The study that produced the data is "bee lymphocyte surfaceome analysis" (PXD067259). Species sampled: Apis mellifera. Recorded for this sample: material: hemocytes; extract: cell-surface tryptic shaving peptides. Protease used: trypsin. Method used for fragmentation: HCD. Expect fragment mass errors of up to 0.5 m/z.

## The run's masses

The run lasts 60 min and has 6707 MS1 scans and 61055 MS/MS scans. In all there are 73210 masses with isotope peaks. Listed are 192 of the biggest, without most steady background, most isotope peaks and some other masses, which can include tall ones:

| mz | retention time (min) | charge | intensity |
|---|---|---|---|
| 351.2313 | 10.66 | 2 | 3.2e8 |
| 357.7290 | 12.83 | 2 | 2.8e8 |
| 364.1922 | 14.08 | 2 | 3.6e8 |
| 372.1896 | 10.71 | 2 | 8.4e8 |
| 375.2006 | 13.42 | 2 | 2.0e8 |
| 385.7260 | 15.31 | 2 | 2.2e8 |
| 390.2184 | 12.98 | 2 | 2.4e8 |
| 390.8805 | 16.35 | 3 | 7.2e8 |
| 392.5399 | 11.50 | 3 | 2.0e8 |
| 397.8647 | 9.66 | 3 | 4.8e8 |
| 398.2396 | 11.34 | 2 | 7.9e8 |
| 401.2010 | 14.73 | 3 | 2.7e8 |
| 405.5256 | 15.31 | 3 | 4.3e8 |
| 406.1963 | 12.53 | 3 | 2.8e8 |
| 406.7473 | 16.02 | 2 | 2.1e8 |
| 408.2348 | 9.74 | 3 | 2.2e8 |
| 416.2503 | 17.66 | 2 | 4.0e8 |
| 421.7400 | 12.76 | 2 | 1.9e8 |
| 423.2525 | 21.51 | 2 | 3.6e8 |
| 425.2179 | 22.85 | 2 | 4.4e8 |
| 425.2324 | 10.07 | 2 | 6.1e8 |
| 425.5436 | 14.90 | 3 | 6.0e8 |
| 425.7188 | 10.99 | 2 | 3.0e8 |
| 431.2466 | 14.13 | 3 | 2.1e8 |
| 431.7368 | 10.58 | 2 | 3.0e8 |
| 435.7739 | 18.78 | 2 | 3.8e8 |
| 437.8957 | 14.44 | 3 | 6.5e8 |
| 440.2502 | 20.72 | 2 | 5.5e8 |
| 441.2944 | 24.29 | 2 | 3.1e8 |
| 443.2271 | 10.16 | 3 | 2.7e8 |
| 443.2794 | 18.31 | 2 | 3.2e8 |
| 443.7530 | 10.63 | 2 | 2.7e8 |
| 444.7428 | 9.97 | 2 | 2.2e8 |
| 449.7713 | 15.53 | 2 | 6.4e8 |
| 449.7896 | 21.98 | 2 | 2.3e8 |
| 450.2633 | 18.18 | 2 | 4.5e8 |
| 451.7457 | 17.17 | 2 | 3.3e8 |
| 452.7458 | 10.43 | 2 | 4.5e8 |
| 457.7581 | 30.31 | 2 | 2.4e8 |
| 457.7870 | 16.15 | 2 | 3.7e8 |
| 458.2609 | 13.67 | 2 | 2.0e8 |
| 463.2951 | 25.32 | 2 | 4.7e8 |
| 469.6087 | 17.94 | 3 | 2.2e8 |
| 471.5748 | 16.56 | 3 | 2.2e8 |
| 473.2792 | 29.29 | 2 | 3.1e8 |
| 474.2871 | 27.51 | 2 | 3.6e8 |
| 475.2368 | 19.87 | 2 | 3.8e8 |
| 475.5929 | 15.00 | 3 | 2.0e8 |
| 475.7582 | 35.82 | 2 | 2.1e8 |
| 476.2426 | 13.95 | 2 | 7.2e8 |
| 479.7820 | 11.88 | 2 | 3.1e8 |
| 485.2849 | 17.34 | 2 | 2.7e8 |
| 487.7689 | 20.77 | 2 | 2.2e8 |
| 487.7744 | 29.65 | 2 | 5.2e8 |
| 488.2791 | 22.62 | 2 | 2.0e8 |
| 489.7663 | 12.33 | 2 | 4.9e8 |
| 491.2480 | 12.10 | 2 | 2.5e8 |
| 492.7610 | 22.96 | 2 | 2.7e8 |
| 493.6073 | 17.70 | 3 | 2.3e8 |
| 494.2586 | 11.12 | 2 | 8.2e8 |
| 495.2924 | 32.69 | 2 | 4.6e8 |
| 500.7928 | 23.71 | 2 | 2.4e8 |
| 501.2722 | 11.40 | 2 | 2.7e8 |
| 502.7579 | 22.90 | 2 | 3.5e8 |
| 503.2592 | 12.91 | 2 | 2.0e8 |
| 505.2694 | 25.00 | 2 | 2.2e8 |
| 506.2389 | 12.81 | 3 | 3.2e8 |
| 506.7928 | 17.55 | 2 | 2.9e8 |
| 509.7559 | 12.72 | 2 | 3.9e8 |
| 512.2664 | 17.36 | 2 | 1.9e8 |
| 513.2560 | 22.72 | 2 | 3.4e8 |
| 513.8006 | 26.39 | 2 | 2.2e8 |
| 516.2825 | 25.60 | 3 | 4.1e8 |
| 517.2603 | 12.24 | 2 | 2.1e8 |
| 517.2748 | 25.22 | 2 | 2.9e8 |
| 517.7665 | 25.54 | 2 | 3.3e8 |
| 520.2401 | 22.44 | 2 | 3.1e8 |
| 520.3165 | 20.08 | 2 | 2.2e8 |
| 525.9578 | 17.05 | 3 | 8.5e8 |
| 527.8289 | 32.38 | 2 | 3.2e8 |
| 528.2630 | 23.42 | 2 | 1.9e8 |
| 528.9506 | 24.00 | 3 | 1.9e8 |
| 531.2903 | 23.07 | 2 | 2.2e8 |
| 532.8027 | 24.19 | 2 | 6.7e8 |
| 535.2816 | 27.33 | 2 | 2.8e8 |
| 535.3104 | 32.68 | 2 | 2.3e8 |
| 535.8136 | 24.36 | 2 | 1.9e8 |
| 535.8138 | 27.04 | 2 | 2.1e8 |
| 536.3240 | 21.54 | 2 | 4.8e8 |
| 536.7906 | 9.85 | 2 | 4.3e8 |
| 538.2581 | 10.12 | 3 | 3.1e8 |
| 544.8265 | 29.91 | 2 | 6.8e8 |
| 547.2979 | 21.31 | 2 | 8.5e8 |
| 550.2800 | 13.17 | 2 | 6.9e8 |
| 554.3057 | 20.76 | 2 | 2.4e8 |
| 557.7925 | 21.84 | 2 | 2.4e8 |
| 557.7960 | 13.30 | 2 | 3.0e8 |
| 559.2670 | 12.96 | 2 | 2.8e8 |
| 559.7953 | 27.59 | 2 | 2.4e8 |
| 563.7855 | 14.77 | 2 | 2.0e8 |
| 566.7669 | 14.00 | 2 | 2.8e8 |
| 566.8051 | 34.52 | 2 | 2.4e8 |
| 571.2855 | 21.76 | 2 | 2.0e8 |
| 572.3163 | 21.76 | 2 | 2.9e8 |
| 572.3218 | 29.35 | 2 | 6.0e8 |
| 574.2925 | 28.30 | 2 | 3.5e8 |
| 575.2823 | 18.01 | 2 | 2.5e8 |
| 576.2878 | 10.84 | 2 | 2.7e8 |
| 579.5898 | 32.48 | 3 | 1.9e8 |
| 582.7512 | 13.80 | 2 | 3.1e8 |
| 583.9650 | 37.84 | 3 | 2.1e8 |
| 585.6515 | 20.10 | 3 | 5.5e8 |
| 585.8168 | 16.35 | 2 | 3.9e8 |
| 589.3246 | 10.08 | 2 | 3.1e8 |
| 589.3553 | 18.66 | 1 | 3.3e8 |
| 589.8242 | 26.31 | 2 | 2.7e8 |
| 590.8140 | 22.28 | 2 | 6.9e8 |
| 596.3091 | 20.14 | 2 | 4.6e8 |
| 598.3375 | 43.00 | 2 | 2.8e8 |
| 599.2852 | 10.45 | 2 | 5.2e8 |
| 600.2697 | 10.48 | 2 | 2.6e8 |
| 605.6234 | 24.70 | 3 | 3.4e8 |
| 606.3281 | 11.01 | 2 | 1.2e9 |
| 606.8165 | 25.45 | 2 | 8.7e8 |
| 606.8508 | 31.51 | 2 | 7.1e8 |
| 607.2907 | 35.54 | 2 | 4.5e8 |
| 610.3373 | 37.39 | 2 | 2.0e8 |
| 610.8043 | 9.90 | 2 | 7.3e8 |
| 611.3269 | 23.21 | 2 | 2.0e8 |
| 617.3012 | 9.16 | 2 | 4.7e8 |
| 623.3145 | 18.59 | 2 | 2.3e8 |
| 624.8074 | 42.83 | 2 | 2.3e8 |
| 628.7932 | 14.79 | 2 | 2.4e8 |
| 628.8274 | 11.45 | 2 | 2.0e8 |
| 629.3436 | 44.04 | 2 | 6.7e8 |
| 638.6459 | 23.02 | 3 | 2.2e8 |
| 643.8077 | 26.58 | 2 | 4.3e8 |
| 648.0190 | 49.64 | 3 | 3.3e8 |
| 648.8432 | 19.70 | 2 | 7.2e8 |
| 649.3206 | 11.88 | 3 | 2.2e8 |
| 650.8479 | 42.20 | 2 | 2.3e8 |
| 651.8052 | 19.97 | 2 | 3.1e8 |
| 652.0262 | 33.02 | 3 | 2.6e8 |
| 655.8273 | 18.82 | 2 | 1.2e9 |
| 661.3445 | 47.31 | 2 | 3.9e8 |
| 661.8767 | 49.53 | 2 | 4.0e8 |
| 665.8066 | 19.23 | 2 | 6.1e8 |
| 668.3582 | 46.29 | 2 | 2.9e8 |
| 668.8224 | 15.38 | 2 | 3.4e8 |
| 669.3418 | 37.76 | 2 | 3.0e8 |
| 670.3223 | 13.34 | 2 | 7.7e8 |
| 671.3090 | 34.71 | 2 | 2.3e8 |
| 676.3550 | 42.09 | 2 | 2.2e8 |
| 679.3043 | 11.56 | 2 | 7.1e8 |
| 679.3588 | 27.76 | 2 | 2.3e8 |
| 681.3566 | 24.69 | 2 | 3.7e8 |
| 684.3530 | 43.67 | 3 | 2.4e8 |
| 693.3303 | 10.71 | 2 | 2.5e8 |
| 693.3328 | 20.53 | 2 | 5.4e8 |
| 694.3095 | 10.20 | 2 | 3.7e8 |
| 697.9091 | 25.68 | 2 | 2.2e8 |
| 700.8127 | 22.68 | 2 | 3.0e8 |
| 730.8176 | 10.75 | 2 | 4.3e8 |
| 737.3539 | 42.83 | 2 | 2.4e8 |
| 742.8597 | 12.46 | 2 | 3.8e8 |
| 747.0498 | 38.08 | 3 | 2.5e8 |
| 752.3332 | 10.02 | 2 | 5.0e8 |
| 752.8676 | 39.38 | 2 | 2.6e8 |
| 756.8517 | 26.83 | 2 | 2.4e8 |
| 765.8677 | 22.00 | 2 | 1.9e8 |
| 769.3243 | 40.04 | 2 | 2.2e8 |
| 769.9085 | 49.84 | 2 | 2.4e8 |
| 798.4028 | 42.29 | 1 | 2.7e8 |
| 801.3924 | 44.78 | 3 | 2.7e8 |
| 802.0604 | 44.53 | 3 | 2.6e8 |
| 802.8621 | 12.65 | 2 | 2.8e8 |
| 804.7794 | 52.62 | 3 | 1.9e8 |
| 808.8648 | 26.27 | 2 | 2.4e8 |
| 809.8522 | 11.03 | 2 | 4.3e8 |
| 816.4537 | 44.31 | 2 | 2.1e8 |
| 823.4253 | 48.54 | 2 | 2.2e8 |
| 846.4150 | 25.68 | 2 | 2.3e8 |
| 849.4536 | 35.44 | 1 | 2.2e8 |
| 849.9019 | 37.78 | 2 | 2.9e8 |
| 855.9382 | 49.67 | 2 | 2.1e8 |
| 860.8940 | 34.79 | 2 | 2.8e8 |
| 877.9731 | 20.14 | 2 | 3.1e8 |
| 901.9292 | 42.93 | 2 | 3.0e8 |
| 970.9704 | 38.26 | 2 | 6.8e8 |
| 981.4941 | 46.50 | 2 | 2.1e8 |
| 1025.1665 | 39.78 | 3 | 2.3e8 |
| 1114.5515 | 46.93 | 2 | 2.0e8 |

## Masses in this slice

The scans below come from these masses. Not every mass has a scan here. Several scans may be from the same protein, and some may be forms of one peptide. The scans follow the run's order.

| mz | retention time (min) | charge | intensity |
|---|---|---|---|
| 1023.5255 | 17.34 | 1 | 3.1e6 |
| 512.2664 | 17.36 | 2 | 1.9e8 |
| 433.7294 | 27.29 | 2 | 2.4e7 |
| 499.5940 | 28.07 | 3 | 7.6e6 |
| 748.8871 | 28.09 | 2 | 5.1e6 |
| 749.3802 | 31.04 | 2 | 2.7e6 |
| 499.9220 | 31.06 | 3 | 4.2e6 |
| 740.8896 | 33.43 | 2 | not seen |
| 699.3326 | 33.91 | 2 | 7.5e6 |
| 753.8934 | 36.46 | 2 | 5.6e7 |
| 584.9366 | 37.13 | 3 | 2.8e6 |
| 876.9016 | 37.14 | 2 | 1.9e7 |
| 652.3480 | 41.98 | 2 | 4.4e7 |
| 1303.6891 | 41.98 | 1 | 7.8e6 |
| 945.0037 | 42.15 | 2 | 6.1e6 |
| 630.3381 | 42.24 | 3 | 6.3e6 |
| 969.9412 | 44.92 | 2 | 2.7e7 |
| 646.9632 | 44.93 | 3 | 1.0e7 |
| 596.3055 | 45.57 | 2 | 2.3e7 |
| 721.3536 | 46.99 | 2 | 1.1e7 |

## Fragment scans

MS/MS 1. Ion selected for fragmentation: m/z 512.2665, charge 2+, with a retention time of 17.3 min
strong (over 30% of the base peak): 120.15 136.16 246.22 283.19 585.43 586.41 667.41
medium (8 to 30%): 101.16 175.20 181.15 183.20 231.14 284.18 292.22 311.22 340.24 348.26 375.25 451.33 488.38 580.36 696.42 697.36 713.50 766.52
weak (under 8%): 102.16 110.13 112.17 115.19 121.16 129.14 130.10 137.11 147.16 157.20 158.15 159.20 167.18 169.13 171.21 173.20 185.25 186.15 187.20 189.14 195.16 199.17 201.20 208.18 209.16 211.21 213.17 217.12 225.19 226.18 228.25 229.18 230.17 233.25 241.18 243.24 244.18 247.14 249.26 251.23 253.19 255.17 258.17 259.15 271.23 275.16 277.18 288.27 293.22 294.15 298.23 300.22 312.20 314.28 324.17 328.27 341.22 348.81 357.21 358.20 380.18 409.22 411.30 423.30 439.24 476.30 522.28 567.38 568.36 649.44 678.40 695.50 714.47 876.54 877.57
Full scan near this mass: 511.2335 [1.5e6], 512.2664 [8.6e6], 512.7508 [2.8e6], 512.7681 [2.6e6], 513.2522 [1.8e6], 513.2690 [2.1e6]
Sequence: FYQPIEAR (prob. 0.99)
Source protein: Hemocytin isoform X1 (LOC411597, A0A7M7GRN2)
Peak identities:
* 175.20 = y1 +R
* 246.22 = y2 +A
* 375.25 = y3 +E
* 488.38 = y4 +I
* 585.43 = y5 +P
* 713.50 = y6 +Q
* 876.54 = y7 +Y
* 311.22 = b2 +FY
* 439.24 = b3 +Q
* 649.44 = b5 +PI
* 157.20 = y1-H2O
* 158.15 = y1-NH3
* 228.25 = y2-H2O
* 229.18 = y2-NH3
* 358.20 = y3-NH3
* 567.38 = y5-H2O
* 568.36 = y5-NH3
* 695.50 = y6-H2O
* 696.42 = y6-NH3
* 348.26 = y6-H2O++
* 283.19 = a2
* 411.30 = a3
* 136.16 = Imm-Y
* 586.41 = y5 isotope
* 697.36 = y6-NH3 isotope
* 714.47 = y6 isotope
* 877.57 = y7 isotope

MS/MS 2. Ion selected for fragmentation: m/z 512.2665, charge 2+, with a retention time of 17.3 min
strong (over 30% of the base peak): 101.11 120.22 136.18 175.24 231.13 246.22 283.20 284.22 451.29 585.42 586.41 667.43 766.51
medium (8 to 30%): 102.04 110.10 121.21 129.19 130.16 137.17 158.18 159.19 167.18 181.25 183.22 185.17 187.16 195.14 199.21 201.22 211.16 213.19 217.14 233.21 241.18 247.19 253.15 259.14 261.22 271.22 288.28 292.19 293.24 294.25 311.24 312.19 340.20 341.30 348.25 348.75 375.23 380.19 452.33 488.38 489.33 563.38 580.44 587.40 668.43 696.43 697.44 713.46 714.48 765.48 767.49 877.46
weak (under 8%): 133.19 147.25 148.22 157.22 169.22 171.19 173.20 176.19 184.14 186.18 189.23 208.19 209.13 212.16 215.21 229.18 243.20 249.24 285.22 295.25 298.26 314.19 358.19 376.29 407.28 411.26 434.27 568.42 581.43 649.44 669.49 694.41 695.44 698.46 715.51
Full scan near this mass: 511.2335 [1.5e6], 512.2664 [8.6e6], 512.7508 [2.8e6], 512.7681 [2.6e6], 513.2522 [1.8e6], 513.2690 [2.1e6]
Same precursor as scan 1 and at about the same time. Recurring here: scan 1's b2, b5, y1, y2, y3, y4, y5 and y6.
Sequence: FYQPIEAR (prob. 0.99)
Source protein: Hemocytin isoform X1 (LOC411597, A0A7M7GRN2)
Peak identities:
* 175.24 = y1 +R
* 246.22 = y2 +A
* 375.23 = y3 +E
* 488.38 = y4 +I
* 585.42 = y5 +P
* 713.46 = y6 +Q
* 311.24 = b2 +FY
* 649.44 = b5 +QPI
* 157.22 = y1-H2O
* 158.18 = y1-NH3
* 229.18 = y2-NH3
* 358.19 = y3-NH3
* 568.42 = y5-NH3
* 696.43 = y6-NH3
* 283.20 = a2
* 411.26 = a3
* 136.18 = Imm-Y

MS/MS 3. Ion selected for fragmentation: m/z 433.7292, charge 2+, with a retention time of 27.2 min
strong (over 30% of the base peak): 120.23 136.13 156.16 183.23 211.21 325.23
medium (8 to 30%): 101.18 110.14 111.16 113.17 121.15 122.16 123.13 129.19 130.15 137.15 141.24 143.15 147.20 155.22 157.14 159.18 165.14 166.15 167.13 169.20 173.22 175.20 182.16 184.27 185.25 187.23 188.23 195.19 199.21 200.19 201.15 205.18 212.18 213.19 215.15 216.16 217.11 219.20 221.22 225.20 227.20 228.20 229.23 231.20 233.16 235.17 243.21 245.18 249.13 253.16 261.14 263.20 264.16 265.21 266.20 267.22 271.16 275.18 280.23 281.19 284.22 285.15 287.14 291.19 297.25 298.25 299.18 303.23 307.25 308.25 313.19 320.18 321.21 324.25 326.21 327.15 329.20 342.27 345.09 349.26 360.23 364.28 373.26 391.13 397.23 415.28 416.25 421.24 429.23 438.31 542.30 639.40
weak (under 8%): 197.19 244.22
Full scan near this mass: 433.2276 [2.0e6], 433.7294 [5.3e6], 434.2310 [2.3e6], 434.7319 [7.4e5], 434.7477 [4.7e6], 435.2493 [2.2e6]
Sequence: INPLSWH (prob. 0.95)
Source protein: Hemocytin isoform X1 (LOC411597, A0A7M7GRN2)
Peak identities:
* 156.16 = y1 +H
* 342.27 = y2 +W
* 429.23 = y3 +S
* 542.30 = y4 +L
* 639.40 = y5 +P
* 228.20 = b2 +IN
* 325.23 = b3 +P
* 438.31 = b4 +L
* 211.21 = b2-NH3
* 307.25 = b3-H2O
* 308.25 = b3-NH3
* 200.19 = a2
* 297.25 = a3
* 110.14 = Imm-H
* 159.18 = Imm-W

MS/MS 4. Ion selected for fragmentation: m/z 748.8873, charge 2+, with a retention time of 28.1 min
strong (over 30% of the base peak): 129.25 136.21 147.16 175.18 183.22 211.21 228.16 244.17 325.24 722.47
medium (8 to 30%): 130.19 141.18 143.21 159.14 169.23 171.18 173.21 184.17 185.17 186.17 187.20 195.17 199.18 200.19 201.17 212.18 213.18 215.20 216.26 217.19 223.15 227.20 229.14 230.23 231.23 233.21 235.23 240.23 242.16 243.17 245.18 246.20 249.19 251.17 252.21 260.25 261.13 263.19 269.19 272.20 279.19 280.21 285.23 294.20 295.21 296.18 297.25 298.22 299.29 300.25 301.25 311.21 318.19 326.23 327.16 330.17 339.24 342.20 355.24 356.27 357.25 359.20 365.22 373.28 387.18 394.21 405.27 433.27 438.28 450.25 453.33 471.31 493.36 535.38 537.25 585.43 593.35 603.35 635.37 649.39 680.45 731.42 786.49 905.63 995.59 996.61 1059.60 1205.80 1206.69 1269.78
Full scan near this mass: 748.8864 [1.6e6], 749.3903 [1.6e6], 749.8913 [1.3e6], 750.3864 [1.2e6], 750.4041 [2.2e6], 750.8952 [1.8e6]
Against scan 3, the neutral mass is about 630.32 Da heavier. Recurring here: scan 3's b2, b3 and b4. Moved by the same mass: scan 3's y1 to 786.49 (y7 here), y3 to 1059.60 (y9 here), y5 to 1269.78 (y11 here).
Sequence: INPLSWHNGIAM[Oxidation]K (prob. 0.99)
Source protein: Hemocytin isoform X1 (LOC411597, A0A7M7GRN2)
Peak identities:
* 147.16 = y1 +K
* 294.20 = y2 +M[Oxidation]
* 365.22 = y3 +A
* 535.38 = y5 +GI
* 649.39 = y6 +N
* 786.49 = y7 +H
* 1059.60 = y9 +SW
* 1269.78 = y11 +PL
* 635.37 = y11++
* 228.16 = b2 +IN
* 325.24 = b3 +P
* 438.28 = b4 +L
* 129.25 = y1-H2O
* 211.21 = b2-NH3
* 200.19 = a2
* 159.14 = Imm-W

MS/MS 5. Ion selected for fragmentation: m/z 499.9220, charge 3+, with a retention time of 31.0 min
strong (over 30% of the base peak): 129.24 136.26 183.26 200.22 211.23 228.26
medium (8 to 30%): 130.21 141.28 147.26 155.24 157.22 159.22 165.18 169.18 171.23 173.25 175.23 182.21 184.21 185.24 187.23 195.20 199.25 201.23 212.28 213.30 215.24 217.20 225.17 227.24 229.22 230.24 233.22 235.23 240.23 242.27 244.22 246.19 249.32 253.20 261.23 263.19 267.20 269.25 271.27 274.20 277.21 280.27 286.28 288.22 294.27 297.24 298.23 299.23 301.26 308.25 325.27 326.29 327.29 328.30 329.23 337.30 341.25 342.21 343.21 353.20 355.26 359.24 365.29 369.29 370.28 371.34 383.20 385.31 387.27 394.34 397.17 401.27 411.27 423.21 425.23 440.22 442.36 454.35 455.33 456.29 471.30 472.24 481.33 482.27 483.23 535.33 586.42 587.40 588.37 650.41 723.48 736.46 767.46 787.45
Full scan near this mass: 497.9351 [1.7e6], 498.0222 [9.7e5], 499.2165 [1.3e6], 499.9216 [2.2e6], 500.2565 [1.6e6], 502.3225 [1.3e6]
Relative to scan 4, this peptide measures about 0.98 Da heavier. The peaks in common include scan 4's b2, b3, y1, y2, y3 and y5.
Sequence: INPLSWHN[Deamidated]GIAM[Oxidation]K (prob. 0.99)
Source protein: Hemocytin isoform X1 (LOC411597, A0A7M7GRN2)
Peak identities:
* 147.26 = y1 +K
* 294.27 = y2 +M[Oxidation]
* 365.29 = y3 +A
* 183.26 = y3++
* 535.33 = y5 +GI
* 650.41 = y6 +N[Deamidated]
* 787.45 = y7 +H
* 394.34 = y7++
* 587.40 = y10++ +LSW
* 228.26 = b2 +IN
* 325.27 = b3 +P
* 129.24 = y1-H2O
* 211.23 = b2-NH3
* 200.22 = a2
* 159.22 = Imm-W

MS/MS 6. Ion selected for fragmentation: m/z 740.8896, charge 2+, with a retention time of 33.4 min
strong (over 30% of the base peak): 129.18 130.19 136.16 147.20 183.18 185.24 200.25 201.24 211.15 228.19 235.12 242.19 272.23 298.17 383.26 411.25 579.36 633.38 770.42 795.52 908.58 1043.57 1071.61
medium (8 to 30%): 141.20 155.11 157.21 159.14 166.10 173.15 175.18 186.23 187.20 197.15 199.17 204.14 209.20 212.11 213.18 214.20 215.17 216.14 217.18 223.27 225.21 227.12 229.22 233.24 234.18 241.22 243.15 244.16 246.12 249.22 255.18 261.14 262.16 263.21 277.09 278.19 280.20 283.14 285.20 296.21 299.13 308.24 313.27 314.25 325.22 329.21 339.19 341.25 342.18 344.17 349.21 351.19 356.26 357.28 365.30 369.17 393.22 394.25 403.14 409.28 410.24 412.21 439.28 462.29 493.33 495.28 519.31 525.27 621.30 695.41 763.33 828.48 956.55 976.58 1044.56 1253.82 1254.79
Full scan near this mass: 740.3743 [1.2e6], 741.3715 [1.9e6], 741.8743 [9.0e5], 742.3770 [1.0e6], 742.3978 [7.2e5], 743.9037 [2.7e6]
Compared with scan 4, the neutral mass is about 16.00 Da lighter. The peaks in common include scan 4's b2, b3 and y1. Moved by the same mass: that scan's y2 to 278.19, y3 to 349.21, y5 to 519.31, y6 to 633.38, y7 to 770.42.
Sequence: INPLSWHNGIAMK (prob. 0.99)
Source protein: Hemocytin isoform X1 (LOC411597, A0A7M7GRN2)
Peak identities:
* 147.20 = y1 +K
* 278.19 = y2 +M
* 349.21 = y3 +A
* 462.29 = y4 +I
* 519.31 = y5 +G
* 633.38 = y6 +N
* 770.42 = y7 +H
* 956.55 = y8 +W
* 1043.57 = y9 +S
* 1253.82 = y11 +PL
* 228.19 = b2 +IN
* 325.22 = b3 +P
* 525.27 = b5 +LS
* 129.18 = y1-H2O
* 261.14 = y2-NH3
* 211.15 = b2-NH3
* 308.24 = b3-NH3
* 200.25 = a2
* 159.14 = Imm-W
* 1044.56 = y9 isotope
* 1254.79 = y11 isotope

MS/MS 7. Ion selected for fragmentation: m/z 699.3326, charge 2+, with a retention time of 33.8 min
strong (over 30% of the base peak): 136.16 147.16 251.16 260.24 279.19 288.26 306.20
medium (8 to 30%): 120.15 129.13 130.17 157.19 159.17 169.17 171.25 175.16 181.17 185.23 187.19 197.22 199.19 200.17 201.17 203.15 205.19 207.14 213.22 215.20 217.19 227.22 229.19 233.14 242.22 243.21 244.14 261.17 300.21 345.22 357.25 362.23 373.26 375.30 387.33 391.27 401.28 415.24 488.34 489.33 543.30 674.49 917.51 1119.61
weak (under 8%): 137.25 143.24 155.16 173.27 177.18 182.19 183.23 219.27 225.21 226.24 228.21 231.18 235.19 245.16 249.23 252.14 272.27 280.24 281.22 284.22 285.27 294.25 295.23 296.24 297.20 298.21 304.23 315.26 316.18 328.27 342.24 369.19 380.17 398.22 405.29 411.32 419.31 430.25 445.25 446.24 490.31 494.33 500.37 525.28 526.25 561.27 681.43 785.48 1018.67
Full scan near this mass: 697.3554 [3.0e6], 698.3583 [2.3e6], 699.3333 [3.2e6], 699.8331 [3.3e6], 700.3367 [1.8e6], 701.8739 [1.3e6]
Sequence: YDTTDQWLDIK (prob. 0.99)
Source protein: Hemocytin isoform X1 (LOC411597, A0A7M7GRN2)
Peak identities:
* 147.16 = y1 +K
* 260.24 = y2 +I
* 375.30 = y3 +D
* 488.34 = y4 +L
* 674.49 = y5 +W
* 917.51 = y7 +DQ
* 1018.67 = y8 +T
* 1119.61 = y9 +T
* 279.19 = b2 +YD
* 380.17 = b3 +T
* 129.13 = y1-H2O
* 242.22 = y2-H2O
* 243.21 = y2-NH3
* 357.25 = y3-H2O
* 785.48 = y6-NH3
* 362.23 = b3-H2O
* 251.16 = a2
* 159.17 = Imm-W

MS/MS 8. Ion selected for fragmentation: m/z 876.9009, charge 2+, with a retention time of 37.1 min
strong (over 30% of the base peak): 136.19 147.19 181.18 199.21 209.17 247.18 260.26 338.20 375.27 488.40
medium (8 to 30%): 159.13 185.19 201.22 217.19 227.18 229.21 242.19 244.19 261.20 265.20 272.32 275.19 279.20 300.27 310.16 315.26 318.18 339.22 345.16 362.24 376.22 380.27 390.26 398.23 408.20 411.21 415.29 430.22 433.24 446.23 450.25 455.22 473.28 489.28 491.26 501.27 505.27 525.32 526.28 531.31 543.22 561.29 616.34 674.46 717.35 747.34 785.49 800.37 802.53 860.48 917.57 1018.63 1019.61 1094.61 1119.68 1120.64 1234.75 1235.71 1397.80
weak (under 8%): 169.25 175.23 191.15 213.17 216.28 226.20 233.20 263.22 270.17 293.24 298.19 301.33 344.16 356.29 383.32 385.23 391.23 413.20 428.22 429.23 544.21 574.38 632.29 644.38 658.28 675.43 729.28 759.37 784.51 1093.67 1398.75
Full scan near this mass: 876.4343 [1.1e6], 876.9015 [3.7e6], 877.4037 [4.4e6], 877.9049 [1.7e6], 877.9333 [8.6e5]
Relative to scan 7, this peptide measures about 355.14 Da heavier. The peaks in common include that scan's y1, y2, y3, y4, y5, y7, y8 and y9.
Sequence: EPEYDTTDQWLDIK (prob. 0.99)
Source protein: Hemocytin isoform X1 (LOC411597, A0A7M7GRN2)
Peak identities:
* 147.19 = y1 +K
* 260.26 = y2 +I
* 375.27 = y3 +D
* 488.40 = y4 +L
* 674.46 = y5 +W
* 802.53 = y6 +Q
* 917.57 = y7 +D
* 1018.63 = y8 +T
* 1119.68 = y9 +T
* 1234.75 = y10 +D
* 1397.80 = y11 +Y
* 227.18 = b2 +EP
* 356.29 = b3 +E
* 242.19 = y2-H2O
* 784.51 = y6-H2O
* 785.49 = y6-NH3
* 209.17 = b2-H2O
* 338.20 = b3-H2O
* 501.27 = b4-H2O
* 616.34 = b5-H2O
* 717.35 = b6-H2O
* 199.21 = a2
* 491.26 = a4
* 136.19 = Imm-Y
* 159.13 = Imm-W
* 376.22 = y3 isotope
* 489.28 = y4 isotope
* 675.43 = y5 isotope
* 1019.61 = y8 isotope
* 1120.64 = y9 isotope
* 1235.71 = y10 isotope
* 1398.75 = y11 isotope

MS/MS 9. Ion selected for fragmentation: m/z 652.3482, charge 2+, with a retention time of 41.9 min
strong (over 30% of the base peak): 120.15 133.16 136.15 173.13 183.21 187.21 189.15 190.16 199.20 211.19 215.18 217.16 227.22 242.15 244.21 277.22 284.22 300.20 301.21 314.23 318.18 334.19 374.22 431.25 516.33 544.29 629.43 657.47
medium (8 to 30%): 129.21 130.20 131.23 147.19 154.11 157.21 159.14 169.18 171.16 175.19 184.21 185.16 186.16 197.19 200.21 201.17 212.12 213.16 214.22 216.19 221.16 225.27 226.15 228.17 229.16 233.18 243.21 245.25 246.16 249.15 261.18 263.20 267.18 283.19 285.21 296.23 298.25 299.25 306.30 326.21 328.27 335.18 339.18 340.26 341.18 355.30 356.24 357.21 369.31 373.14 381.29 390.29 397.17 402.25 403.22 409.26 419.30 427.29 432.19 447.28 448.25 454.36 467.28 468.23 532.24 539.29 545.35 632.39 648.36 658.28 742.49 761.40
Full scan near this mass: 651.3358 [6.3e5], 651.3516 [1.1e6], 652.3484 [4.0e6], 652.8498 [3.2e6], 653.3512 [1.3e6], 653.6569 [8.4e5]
Sequence: SEPIYGIIIQGN (prob. 0.99)
Source protein: Hemocytin isoform X1 (LOC411597, A0A7M7GRN2)
Peak identities:
* 133.16 = y1 +N
* 190.16 = y2 +G
* 318.18 = y3 +Q
* 431.25 = y4 +I
* 544.29 = y5 +I
* 657.47 = y6 +I
* 217.16 = b2 +SE
* 314.23 = b3 +P
* 427.29 = b4 +I
* 300.20 = y3-H2O
* 296.23 = b3-H2O
* 409.26 = b4-H2O
* 742.49 = b7-H2O
* 189.15 = a2
* 136.15 = Imm-Y
* 432.19 = y4 isotope
* 545.35 = y5 isotope

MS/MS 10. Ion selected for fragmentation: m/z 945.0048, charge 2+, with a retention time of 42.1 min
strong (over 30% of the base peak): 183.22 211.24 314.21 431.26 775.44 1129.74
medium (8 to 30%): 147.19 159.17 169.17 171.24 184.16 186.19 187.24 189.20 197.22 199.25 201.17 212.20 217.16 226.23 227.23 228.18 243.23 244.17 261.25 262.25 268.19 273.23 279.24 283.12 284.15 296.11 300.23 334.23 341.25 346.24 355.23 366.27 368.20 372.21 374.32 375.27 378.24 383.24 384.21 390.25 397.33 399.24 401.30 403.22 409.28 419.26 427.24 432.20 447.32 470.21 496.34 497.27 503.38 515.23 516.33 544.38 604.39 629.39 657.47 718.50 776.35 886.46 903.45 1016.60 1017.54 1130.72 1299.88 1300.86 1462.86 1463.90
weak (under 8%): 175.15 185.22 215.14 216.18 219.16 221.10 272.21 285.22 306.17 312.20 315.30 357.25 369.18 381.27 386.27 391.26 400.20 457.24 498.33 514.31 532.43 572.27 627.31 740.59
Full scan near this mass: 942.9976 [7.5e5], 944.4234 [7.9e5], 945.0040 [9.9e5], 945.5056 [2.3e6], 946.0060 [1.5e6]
Relative to scan 9, the neutral mass is about 585.31 Da heavier. Recurring here: that scan's b2, b3 and b4. Shifted by that mass: scan 9's y1 to 718.50 (y6 here), y2 to 775.44 (y7 here), y3 to 903.45 (y8 here), y4 to 1016.60 (y9 here), y5 to 1129.74 (y10 here).
Sequence: SEPIYGIIIQGNTIENK (prob. 0.99)
Source protein: Hemocytin isoform X1 (LOC411597, A0A7M7GRN2)
Peak identities:
* 147.19 = y1 +K
* 261.25 = y2 +N
* 390.25 = y3 +E
* 503.38 = y4 +I
* 604.39 = y5 +T
* 718.50 = y6 +N
* 775.44 = y7 +G
* 903.45 = y8 +Q
* 1016.60 = y9 +I
* 1129.74 = y10 +I
* 1299.88 = y12 +GI
* 1462.86 = y13 +Y
* 217.16 = b2 +SE
* 314.21 = b3 +P
* 427.24 = b4 +I
* 243.23 = y2-H2O
* 244.17 = y2-NH3
* 372.21 = y3-H2O
* 886.46 = y8-NH3
* 296.11 = b3-H2O
* 409.28 = b4-H2O
* 572.27 = b5-H2O
* 629.39 = b6-H2O
* 189.20 = a2
* 399.24 = a4
* 776.35 = y7 isotope
* 1017.54 = y9 isotope
* 1130.72 = y10 isotope
* 1300.86 = y12 isotope
* 1463.90 = y13 isotope

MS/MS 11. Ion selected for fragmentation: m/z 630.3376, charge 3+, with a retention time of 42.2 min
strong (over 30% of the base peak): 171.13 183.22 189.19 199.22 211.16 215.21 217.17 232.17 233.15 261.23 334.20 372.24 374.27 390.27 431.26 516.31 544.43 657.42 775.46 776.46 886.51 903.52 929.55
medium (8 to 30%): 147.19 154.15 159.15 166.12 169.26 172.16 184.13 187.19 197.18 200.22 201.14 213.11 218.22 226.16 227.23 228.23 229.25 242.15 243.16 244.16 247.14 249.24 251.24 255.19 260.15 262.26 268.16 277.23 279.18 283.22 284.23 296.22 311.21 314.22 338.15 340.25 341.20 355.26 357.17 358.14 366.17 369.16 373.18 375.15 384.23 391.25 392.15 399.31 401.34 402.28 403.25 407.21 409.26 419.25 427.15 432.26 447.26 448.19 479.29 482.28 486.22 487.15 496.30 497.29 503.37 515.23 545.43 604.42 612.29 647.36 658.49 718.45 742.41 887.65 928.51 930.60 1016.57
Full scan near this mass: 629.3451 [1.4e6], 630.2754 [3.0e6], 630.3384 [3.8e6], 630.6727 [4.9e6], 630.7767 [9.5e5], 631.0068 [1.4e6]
The same neutral mass as scan 10, in a different charge state and at about the same time. The peaks in common include scan 10's y2, y3, y4, y5, y6, y7, y8 and y9.
Sequence: SEPIYGIIIQGNTIENK (prob. 0.99)
Source protein: Hemocytin isoform X1 (LOC411597, A0A7M7GRN2)
Peak identities:
* 147.19 = y1 +K
* 261.23 = y2 +N
* 390.27 = y3 +E
* 503.37 = y4 +I
* 604.42 = y5 +T
* 718.45 = y6 +N
* 775.46 = y7 +G
* 903.52 = y8 +Q
* 1016.57 = y9 +I
* 217.17 = b2 +SE
* 314.22 = b3 +P
* 647.36 = b6 +IYG
* 244.16 = y2-NH3
* 296.22 = b3-H2O
* 409.26 = b4-H2O
* 742.41 = b7-H2O
* 189.19 = a2
* 399.31 = a4
* 776.46 = y7 isotope

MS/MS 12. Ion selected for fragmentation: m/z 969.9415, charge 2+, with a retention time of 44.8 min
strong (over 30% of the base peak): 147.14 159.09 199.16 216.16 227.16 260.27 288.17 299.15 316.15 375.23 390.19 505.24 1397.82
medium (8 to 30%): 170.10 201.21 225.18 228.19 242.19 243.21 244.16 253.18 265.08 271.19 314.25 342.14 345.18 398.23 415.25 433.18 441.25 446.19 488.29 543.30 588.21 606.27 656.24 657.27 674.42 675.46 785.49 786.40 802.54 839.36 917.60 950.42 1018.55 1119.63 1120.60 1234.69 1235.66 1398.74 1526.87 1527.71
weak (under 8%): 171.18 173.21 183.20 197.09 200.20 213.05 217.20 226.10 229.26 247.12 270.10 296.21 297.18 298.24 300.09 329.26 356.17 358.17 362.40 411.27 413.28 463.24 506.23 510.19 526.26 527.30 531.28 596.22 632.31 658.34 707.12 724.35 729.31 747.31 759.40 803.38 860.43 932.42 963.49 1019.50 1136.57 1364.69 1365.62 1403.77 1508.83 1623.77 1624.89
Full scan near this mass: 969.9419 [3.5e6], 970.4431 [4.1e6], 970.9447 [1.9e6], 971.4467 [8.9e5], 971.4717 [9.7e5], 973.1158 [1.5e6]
Relative to scan 8, this peptide measures about 186.08 Da heavier. Shared peaks include scan 8's y4, y5, y6, y7, y8, y9, y10 and y11. Moved by the same mass: scan 8's b2 to 413.28 (b3 here).
Sequence: WEPEYDTTDQWLDIK (prob. 0.99)
Source protein: Hemocytin isoform X1 (LOC411597, A0A7M7GRN2)
Peak identities:
* 147.14 = y1 +K
* 260.27 = y2 +I
* 375.23 = y3 +D
* 488.29 = y4 +L
* 674.42 = y5 +W
* 802.54 = y6 +Q
* 917.60 = y7 +D
* 1018.55 = y8 +T
* 1119.63 = y9 +T
* 1234.69 = y10 +D
* 1397.82 = y11 +Y
* 1526.87 = y12 +E
* 1623.77 = y13 +P
* 316.15 = b2 +WE
* 413.28 = b3 +P
* 242.19 = y2-H2O
* 243.21 = y2-NH3
* 358.17 = y3-NH3
* 785.49 = y6-NH3
* 1508.83 = y12-H2O
* 298.24 = b2-H2O
* 288.17 = a2
* 675.46 = y5 isotope
* 803.38 = y6 isotope
* 1019.50 = y8 isotope
* 1120.60 = y9 isotope
* 1235.66 = y10 isotope
* 1398.74 = y11 isotope
* 1527.71 = y12 isotope
* 1624.89 = y13 isotope

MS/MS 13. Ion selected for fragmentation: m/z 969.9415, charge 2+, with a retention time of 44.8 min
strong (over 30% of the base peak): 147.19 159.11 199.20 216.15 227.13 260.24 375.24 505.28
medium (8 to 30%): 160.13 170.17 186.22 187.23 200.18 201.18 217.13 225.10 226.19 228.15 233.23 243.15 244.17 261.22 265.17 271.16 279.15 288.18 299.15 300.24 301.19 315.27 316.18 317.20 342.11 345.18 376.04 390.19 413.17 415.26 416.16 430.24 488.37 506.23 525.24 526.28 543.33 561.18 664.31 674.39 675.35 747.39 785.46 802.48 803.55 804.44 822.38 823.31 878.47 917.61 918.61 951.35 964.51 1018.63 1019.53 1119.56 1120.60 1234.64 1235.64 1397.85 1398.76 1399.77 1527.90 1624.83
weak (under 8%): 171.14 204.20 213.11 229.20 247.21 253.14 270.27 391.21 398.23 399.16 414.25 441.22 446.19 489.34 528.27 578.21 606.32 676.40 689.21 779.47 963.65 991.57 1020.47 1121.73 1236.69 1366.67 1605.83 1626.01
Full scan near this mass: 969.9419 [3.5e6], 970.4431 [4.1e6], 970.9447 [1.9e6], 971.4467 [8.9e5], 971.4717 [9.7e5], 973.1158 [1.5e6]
Same precursor as scan 12 and at about the same time. Recurring here: that scan's y2, y3, y4, y5, y6, y7, y8 and y10.
Sequence: WEPEYDTTDQWLDIK (prob. 0.99)
Source protein: Hemocytin isoform X1 (LOC411597, A0A7M7GRN2)
Peak identities:
* 147.19 = y1 +K
* 260.24 = y2 +I
* 375.24 = y3 +D
* 488.37 = y4 +L
* 674.39 = y5 +W
* 802.48 = y6 +Q
* 917.61 = y7 +D
* 1018.63 = y8 +T
* 1234.64 = y10 +DT
* 316.18 = b2 +WE
* 413.17 = b3 +P
* 785.46 = y6-NH3
* 1605.83 = y13-H2O
* 288.18 = a2
* 1119.56 = y9 or b9-H2O
* 489.34 = y4 isotope
* 675.35 = y5 isotope
* 803.55 = y6 isotope
* 1019.53 = y8 isotope

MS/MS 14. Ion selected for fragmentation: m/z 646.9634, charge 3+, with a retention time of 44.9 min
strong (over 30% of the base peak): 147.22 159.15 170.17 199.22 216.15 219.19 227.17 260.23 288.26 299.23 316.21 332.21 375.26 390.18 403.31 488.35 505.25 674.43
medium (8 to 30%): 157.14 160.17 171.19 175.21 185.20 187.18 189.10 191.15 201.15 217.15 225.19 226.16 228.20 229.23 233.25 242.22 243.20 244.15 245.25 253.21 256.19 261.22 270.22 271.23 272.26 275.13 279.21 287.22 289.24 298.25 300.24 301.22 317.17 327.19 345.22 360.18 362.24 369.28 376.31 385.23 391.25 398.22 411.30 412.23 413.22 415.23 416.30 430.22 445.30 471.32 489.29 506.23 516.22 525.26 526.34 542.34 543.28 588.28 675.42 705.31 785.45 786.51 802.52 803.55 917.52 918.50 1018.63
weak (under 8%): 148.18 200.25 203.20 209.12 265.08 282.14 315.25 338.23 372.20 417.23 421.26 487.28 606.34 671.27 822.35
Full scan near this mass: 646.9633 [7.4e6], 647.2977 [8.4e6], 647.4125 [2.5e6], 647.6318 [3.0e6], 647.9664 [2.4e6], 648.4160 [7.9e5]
The same neutral mass as scan 12, in a different charge state and at about the same time. Shared peaks include that scan's y1, y2, y3, y4, y5, y6, y7 and y8.
Sequence: WEPEYDTTDQWLDIK (prob. 0.99)
Source protein: Hemocytin isoform X1 (LOC411597, A0A7M7GRN2)
Peak identities:
* 147.22 = y1 +K
* 260.23 = y2 +I
* 375.26 = y3 +D
* 488.35 = y4 +L
* 674.43 = y5 +W
* 802.52 = y6 +Q
* 917.52 = y7 +D
* 1018.63 = y8 +T
* 316.21 = b2 +WE
* 413.22 = b3 +P
* 542.34 = b4 +E
* 705.31 = b5 +Y
* 242.22 = y2-H2O
* 243.20 = y2-NH3
* 471.32 = y4-NH3
* 785.45 = y6-NH3
* 288.26 = a2
* 385.23 = a3
* 159.15 = Imm-W
* 376.31 = y3 isotope
* 489.29 = y4 isotope
* 675.42 = y5 isotope
* 786.51 = y6-NH3 isotope
* 803.55 = y6 isotope
* 918.50 = y7 isotope

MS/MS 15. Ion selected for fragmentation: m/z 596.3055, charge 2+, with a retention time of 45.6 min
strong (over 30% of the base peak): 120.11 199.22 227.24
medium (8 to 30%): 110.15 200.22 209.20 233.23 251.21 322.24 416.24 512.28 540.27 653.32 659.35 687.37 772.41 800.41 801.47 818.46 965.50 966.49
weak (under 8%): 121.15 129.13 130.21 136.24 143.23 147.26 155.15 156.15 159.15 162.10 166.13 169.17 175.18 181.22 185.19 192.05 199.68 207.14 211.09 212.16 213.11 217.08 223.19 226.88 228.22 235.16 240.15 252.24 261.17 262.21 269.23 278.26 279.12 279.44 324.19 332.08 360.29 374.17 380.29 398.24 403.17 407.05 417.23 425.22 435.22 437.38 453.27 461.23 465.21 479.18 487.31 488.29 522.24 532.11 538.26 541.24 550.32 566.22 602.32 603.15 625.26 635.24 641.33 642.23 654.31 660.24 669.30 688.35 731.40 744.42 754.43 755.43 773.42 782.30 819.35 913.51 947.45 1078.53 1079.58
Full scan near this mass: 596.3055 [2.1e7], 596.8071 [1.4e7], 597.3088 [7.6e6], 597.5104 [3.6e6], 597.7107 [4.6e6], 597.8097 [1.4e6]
Sequence: ILFSEDAHLF (prob. 0.99)
Source protein: Hemocytin isoform X1 (LOC411597, A0A7M7GRN2)
Peak identities:
* 166.13 = y1 +F
* 416.24 = y3 +HL
* 487.31 = y4 +A
* 602.32 = y5 +D
* 731.40 = y6 +E
* 818.46 = y7 +S
* 965.50 = y8 +F
* 1078.53 = y9 +L
* 227.24 = b2 +IL
* 461.23 = b4 +FS
* 913.51 = b8
* 261.17 = y2-H2O
* 398.24 = y3-H2O
* 800.41 = y7-H2O
* 947.45 = y8-H2O
* 209.20 = b2-H2O
* 687.37 = b6-H2O
* 199.22 = a2
* 110.15 = Imm-H
* 120.11 = Imm-F
* 417.23 = y3 isotope
* 488.29 = y4 isotope
* 688.35 = b6-H2O isotope
* 801.47 = y7-H2O isotope
* 819.35 = y7 isotope
* 966.49 = y8 isotope
* 1079.58 = y9 isotope

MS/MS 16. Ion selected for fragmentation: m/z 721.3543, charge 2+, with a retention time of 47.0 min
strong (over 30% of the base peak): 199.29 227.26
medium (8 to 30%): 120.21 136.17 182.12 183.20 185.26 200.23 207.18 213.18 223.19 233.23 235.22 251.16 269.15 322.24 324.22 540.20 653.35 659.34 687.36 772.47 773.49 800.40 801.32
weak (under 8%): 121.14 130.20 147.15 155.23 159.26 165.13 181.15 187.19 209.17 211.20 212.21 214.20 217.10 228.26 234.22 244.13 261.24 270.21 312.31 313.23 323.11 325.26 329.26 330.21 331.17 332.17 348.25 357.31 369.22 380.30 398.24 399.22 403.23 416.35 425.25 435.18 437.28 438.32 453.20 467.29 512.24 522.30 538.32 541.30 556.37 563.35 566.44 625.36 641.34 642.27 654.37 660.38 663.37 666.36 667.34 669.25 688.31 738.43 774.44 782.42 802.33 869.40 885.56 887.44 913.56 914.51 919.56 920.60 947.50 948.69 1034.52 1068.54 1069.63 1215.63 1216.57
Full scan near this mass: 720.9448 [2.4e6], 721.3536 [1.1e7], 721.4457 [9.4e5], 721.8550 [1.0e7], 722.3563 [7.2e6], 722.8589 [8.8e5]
Relative to scan 15, this peptide measures about 250.10 Da heavier. Recurring here: that scan's b2 and b8. Moved by the same mass: scan 15's y1 to 416.35 (y3 here), y3 to 666.36 (y5 here), y7 to 1068.54 (y9 here), y8 to 1215.63 (y10 here).
Sequence: ILFSEDAHLFSY (prob. 0.99)
Source protein: Hemocytin isoform X1 (LOC411597, A0A7M7GRN2)
Peak identities:
* 182.12 = y1 +Y
* 269.15 = y2 +S
* 416.35 = y3 +F
* 666.36 = y5 +HL
* 1068.54 = y9
* 1215.63 = y10 +F
* 227.26 = b2 +IL
* 913.56 = b8
* 251.16 = y2-H2O
* 398.24 = y3-H2O
* 209.17 = b2-H2O
* 687.36 = b6-H2O
* 199.29 = a2
* 120.21 = Imm-F
* 136.17 = Imm-Y
* 688.31 = b6-H2O isotope
* 914.51 = b8 isotope
* 1069.63 = y9 isotope
* 1216.57 = y10 isotope

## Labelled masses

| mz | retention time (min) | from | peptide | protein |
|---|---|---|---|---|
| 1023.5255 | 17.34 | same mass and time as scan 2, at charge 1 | FYQPIEAR | Hemocytin isoform X1 (A0A7M7GRN2) |
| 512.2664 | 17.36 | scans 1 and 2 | FYQPIEAR | Hemocytin isoform X1 (A0A7M7GRN2) |
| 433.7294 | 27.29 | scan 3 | INPLSWH | Hemocytin isoform X1 (A0A7M7GRN2) |
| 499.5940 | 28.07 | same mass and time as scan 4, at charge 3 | INPLSWHNGIAM[Oxidation]K | Hemocytin isoform X1 (A0A7M7GRN2) |
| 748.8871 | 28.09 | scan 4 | INPLSWHNGIAM[Oxidation]K | Hemocytin isoform X1 (A0A7M7GRN2) |
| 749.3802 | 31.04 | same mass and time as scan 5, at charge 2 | INPLSWHN[Deamidated]GIAM[Oxidation]K | Hemocytin isoform X1 (A0A7M7GRN2) |
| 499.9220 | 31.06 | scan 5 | INPLSWHN[Deamidated]GIAM[Oxidation]K | Hemocytin isoform X1 (A0A7M7GRN2) |
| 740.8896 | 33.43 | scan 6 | INPLSWHNGIAMK | Hemocytin isoform X1 (A0A7M7GRN2) |
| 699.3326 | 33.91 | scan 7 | YDTTDQWLDIK | Hemocytin isoform X1 (A0A7M7GRN2) |
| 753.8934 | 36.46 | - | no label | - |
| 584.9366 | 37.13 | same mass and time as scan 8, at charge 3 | EPEYDTTDQWLDIK | Hemocytin isoform X1 (A0A7M7GRN2) |
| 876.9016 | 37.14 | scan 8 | EPEYDTTDQWLDIK | Hemocytin isoform X1 (A0A7M7GRN2) |
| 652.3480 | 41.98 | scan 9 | SEPIYGIIIQGN | Hemocytin isoform X1 (A0A7M7GRN2) |
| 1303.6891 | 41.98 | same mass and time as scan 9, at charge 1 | SEPIYGIIIQGN | Hemocytin isoform X1 (A0A7M7GRN2) |
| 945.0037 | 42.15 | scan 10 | SEPIYGIIIQGNTIENK | Hemocytin isoform X1 (A0A7M7GRN2) |
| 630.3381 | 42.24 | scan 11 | SEPIYGIIIQGNTIENK | Hemocytin isoform X1 (A0A7M7GRN2) |
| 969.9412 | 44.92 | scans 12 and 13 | WEPEYDTTDQWLDIK | Hemocytin isoform X1 (A0A7M7GRN2) |
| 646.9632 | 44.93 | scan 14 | WEPEYDTTDQWLDIK | Hemocytin isoform X1 (A0A7M7GRN2) |
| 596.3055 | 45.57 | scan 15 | ILFSEDAHLF | Hemocytin isoform X1 (A0A7M7GRN2) |
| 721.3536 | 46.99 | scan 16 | ILFSEDAHLFSY | Hemocytin isoform X1 (A0A7M7GRN2) |

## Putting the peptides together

- Scans 1, 2, 3, 4, 5, 6, 7, 8, 9, 10, 11, 12, 13, 14, 15 and 16: 10 peptides of Hemocytin isoform X1 (LOC411597, A0A7M7GRN2). These scans cover residues 2025-2039, 2043-2059, 2066-2077, 2102-2109 and 2113-2125 of its 3923 residues.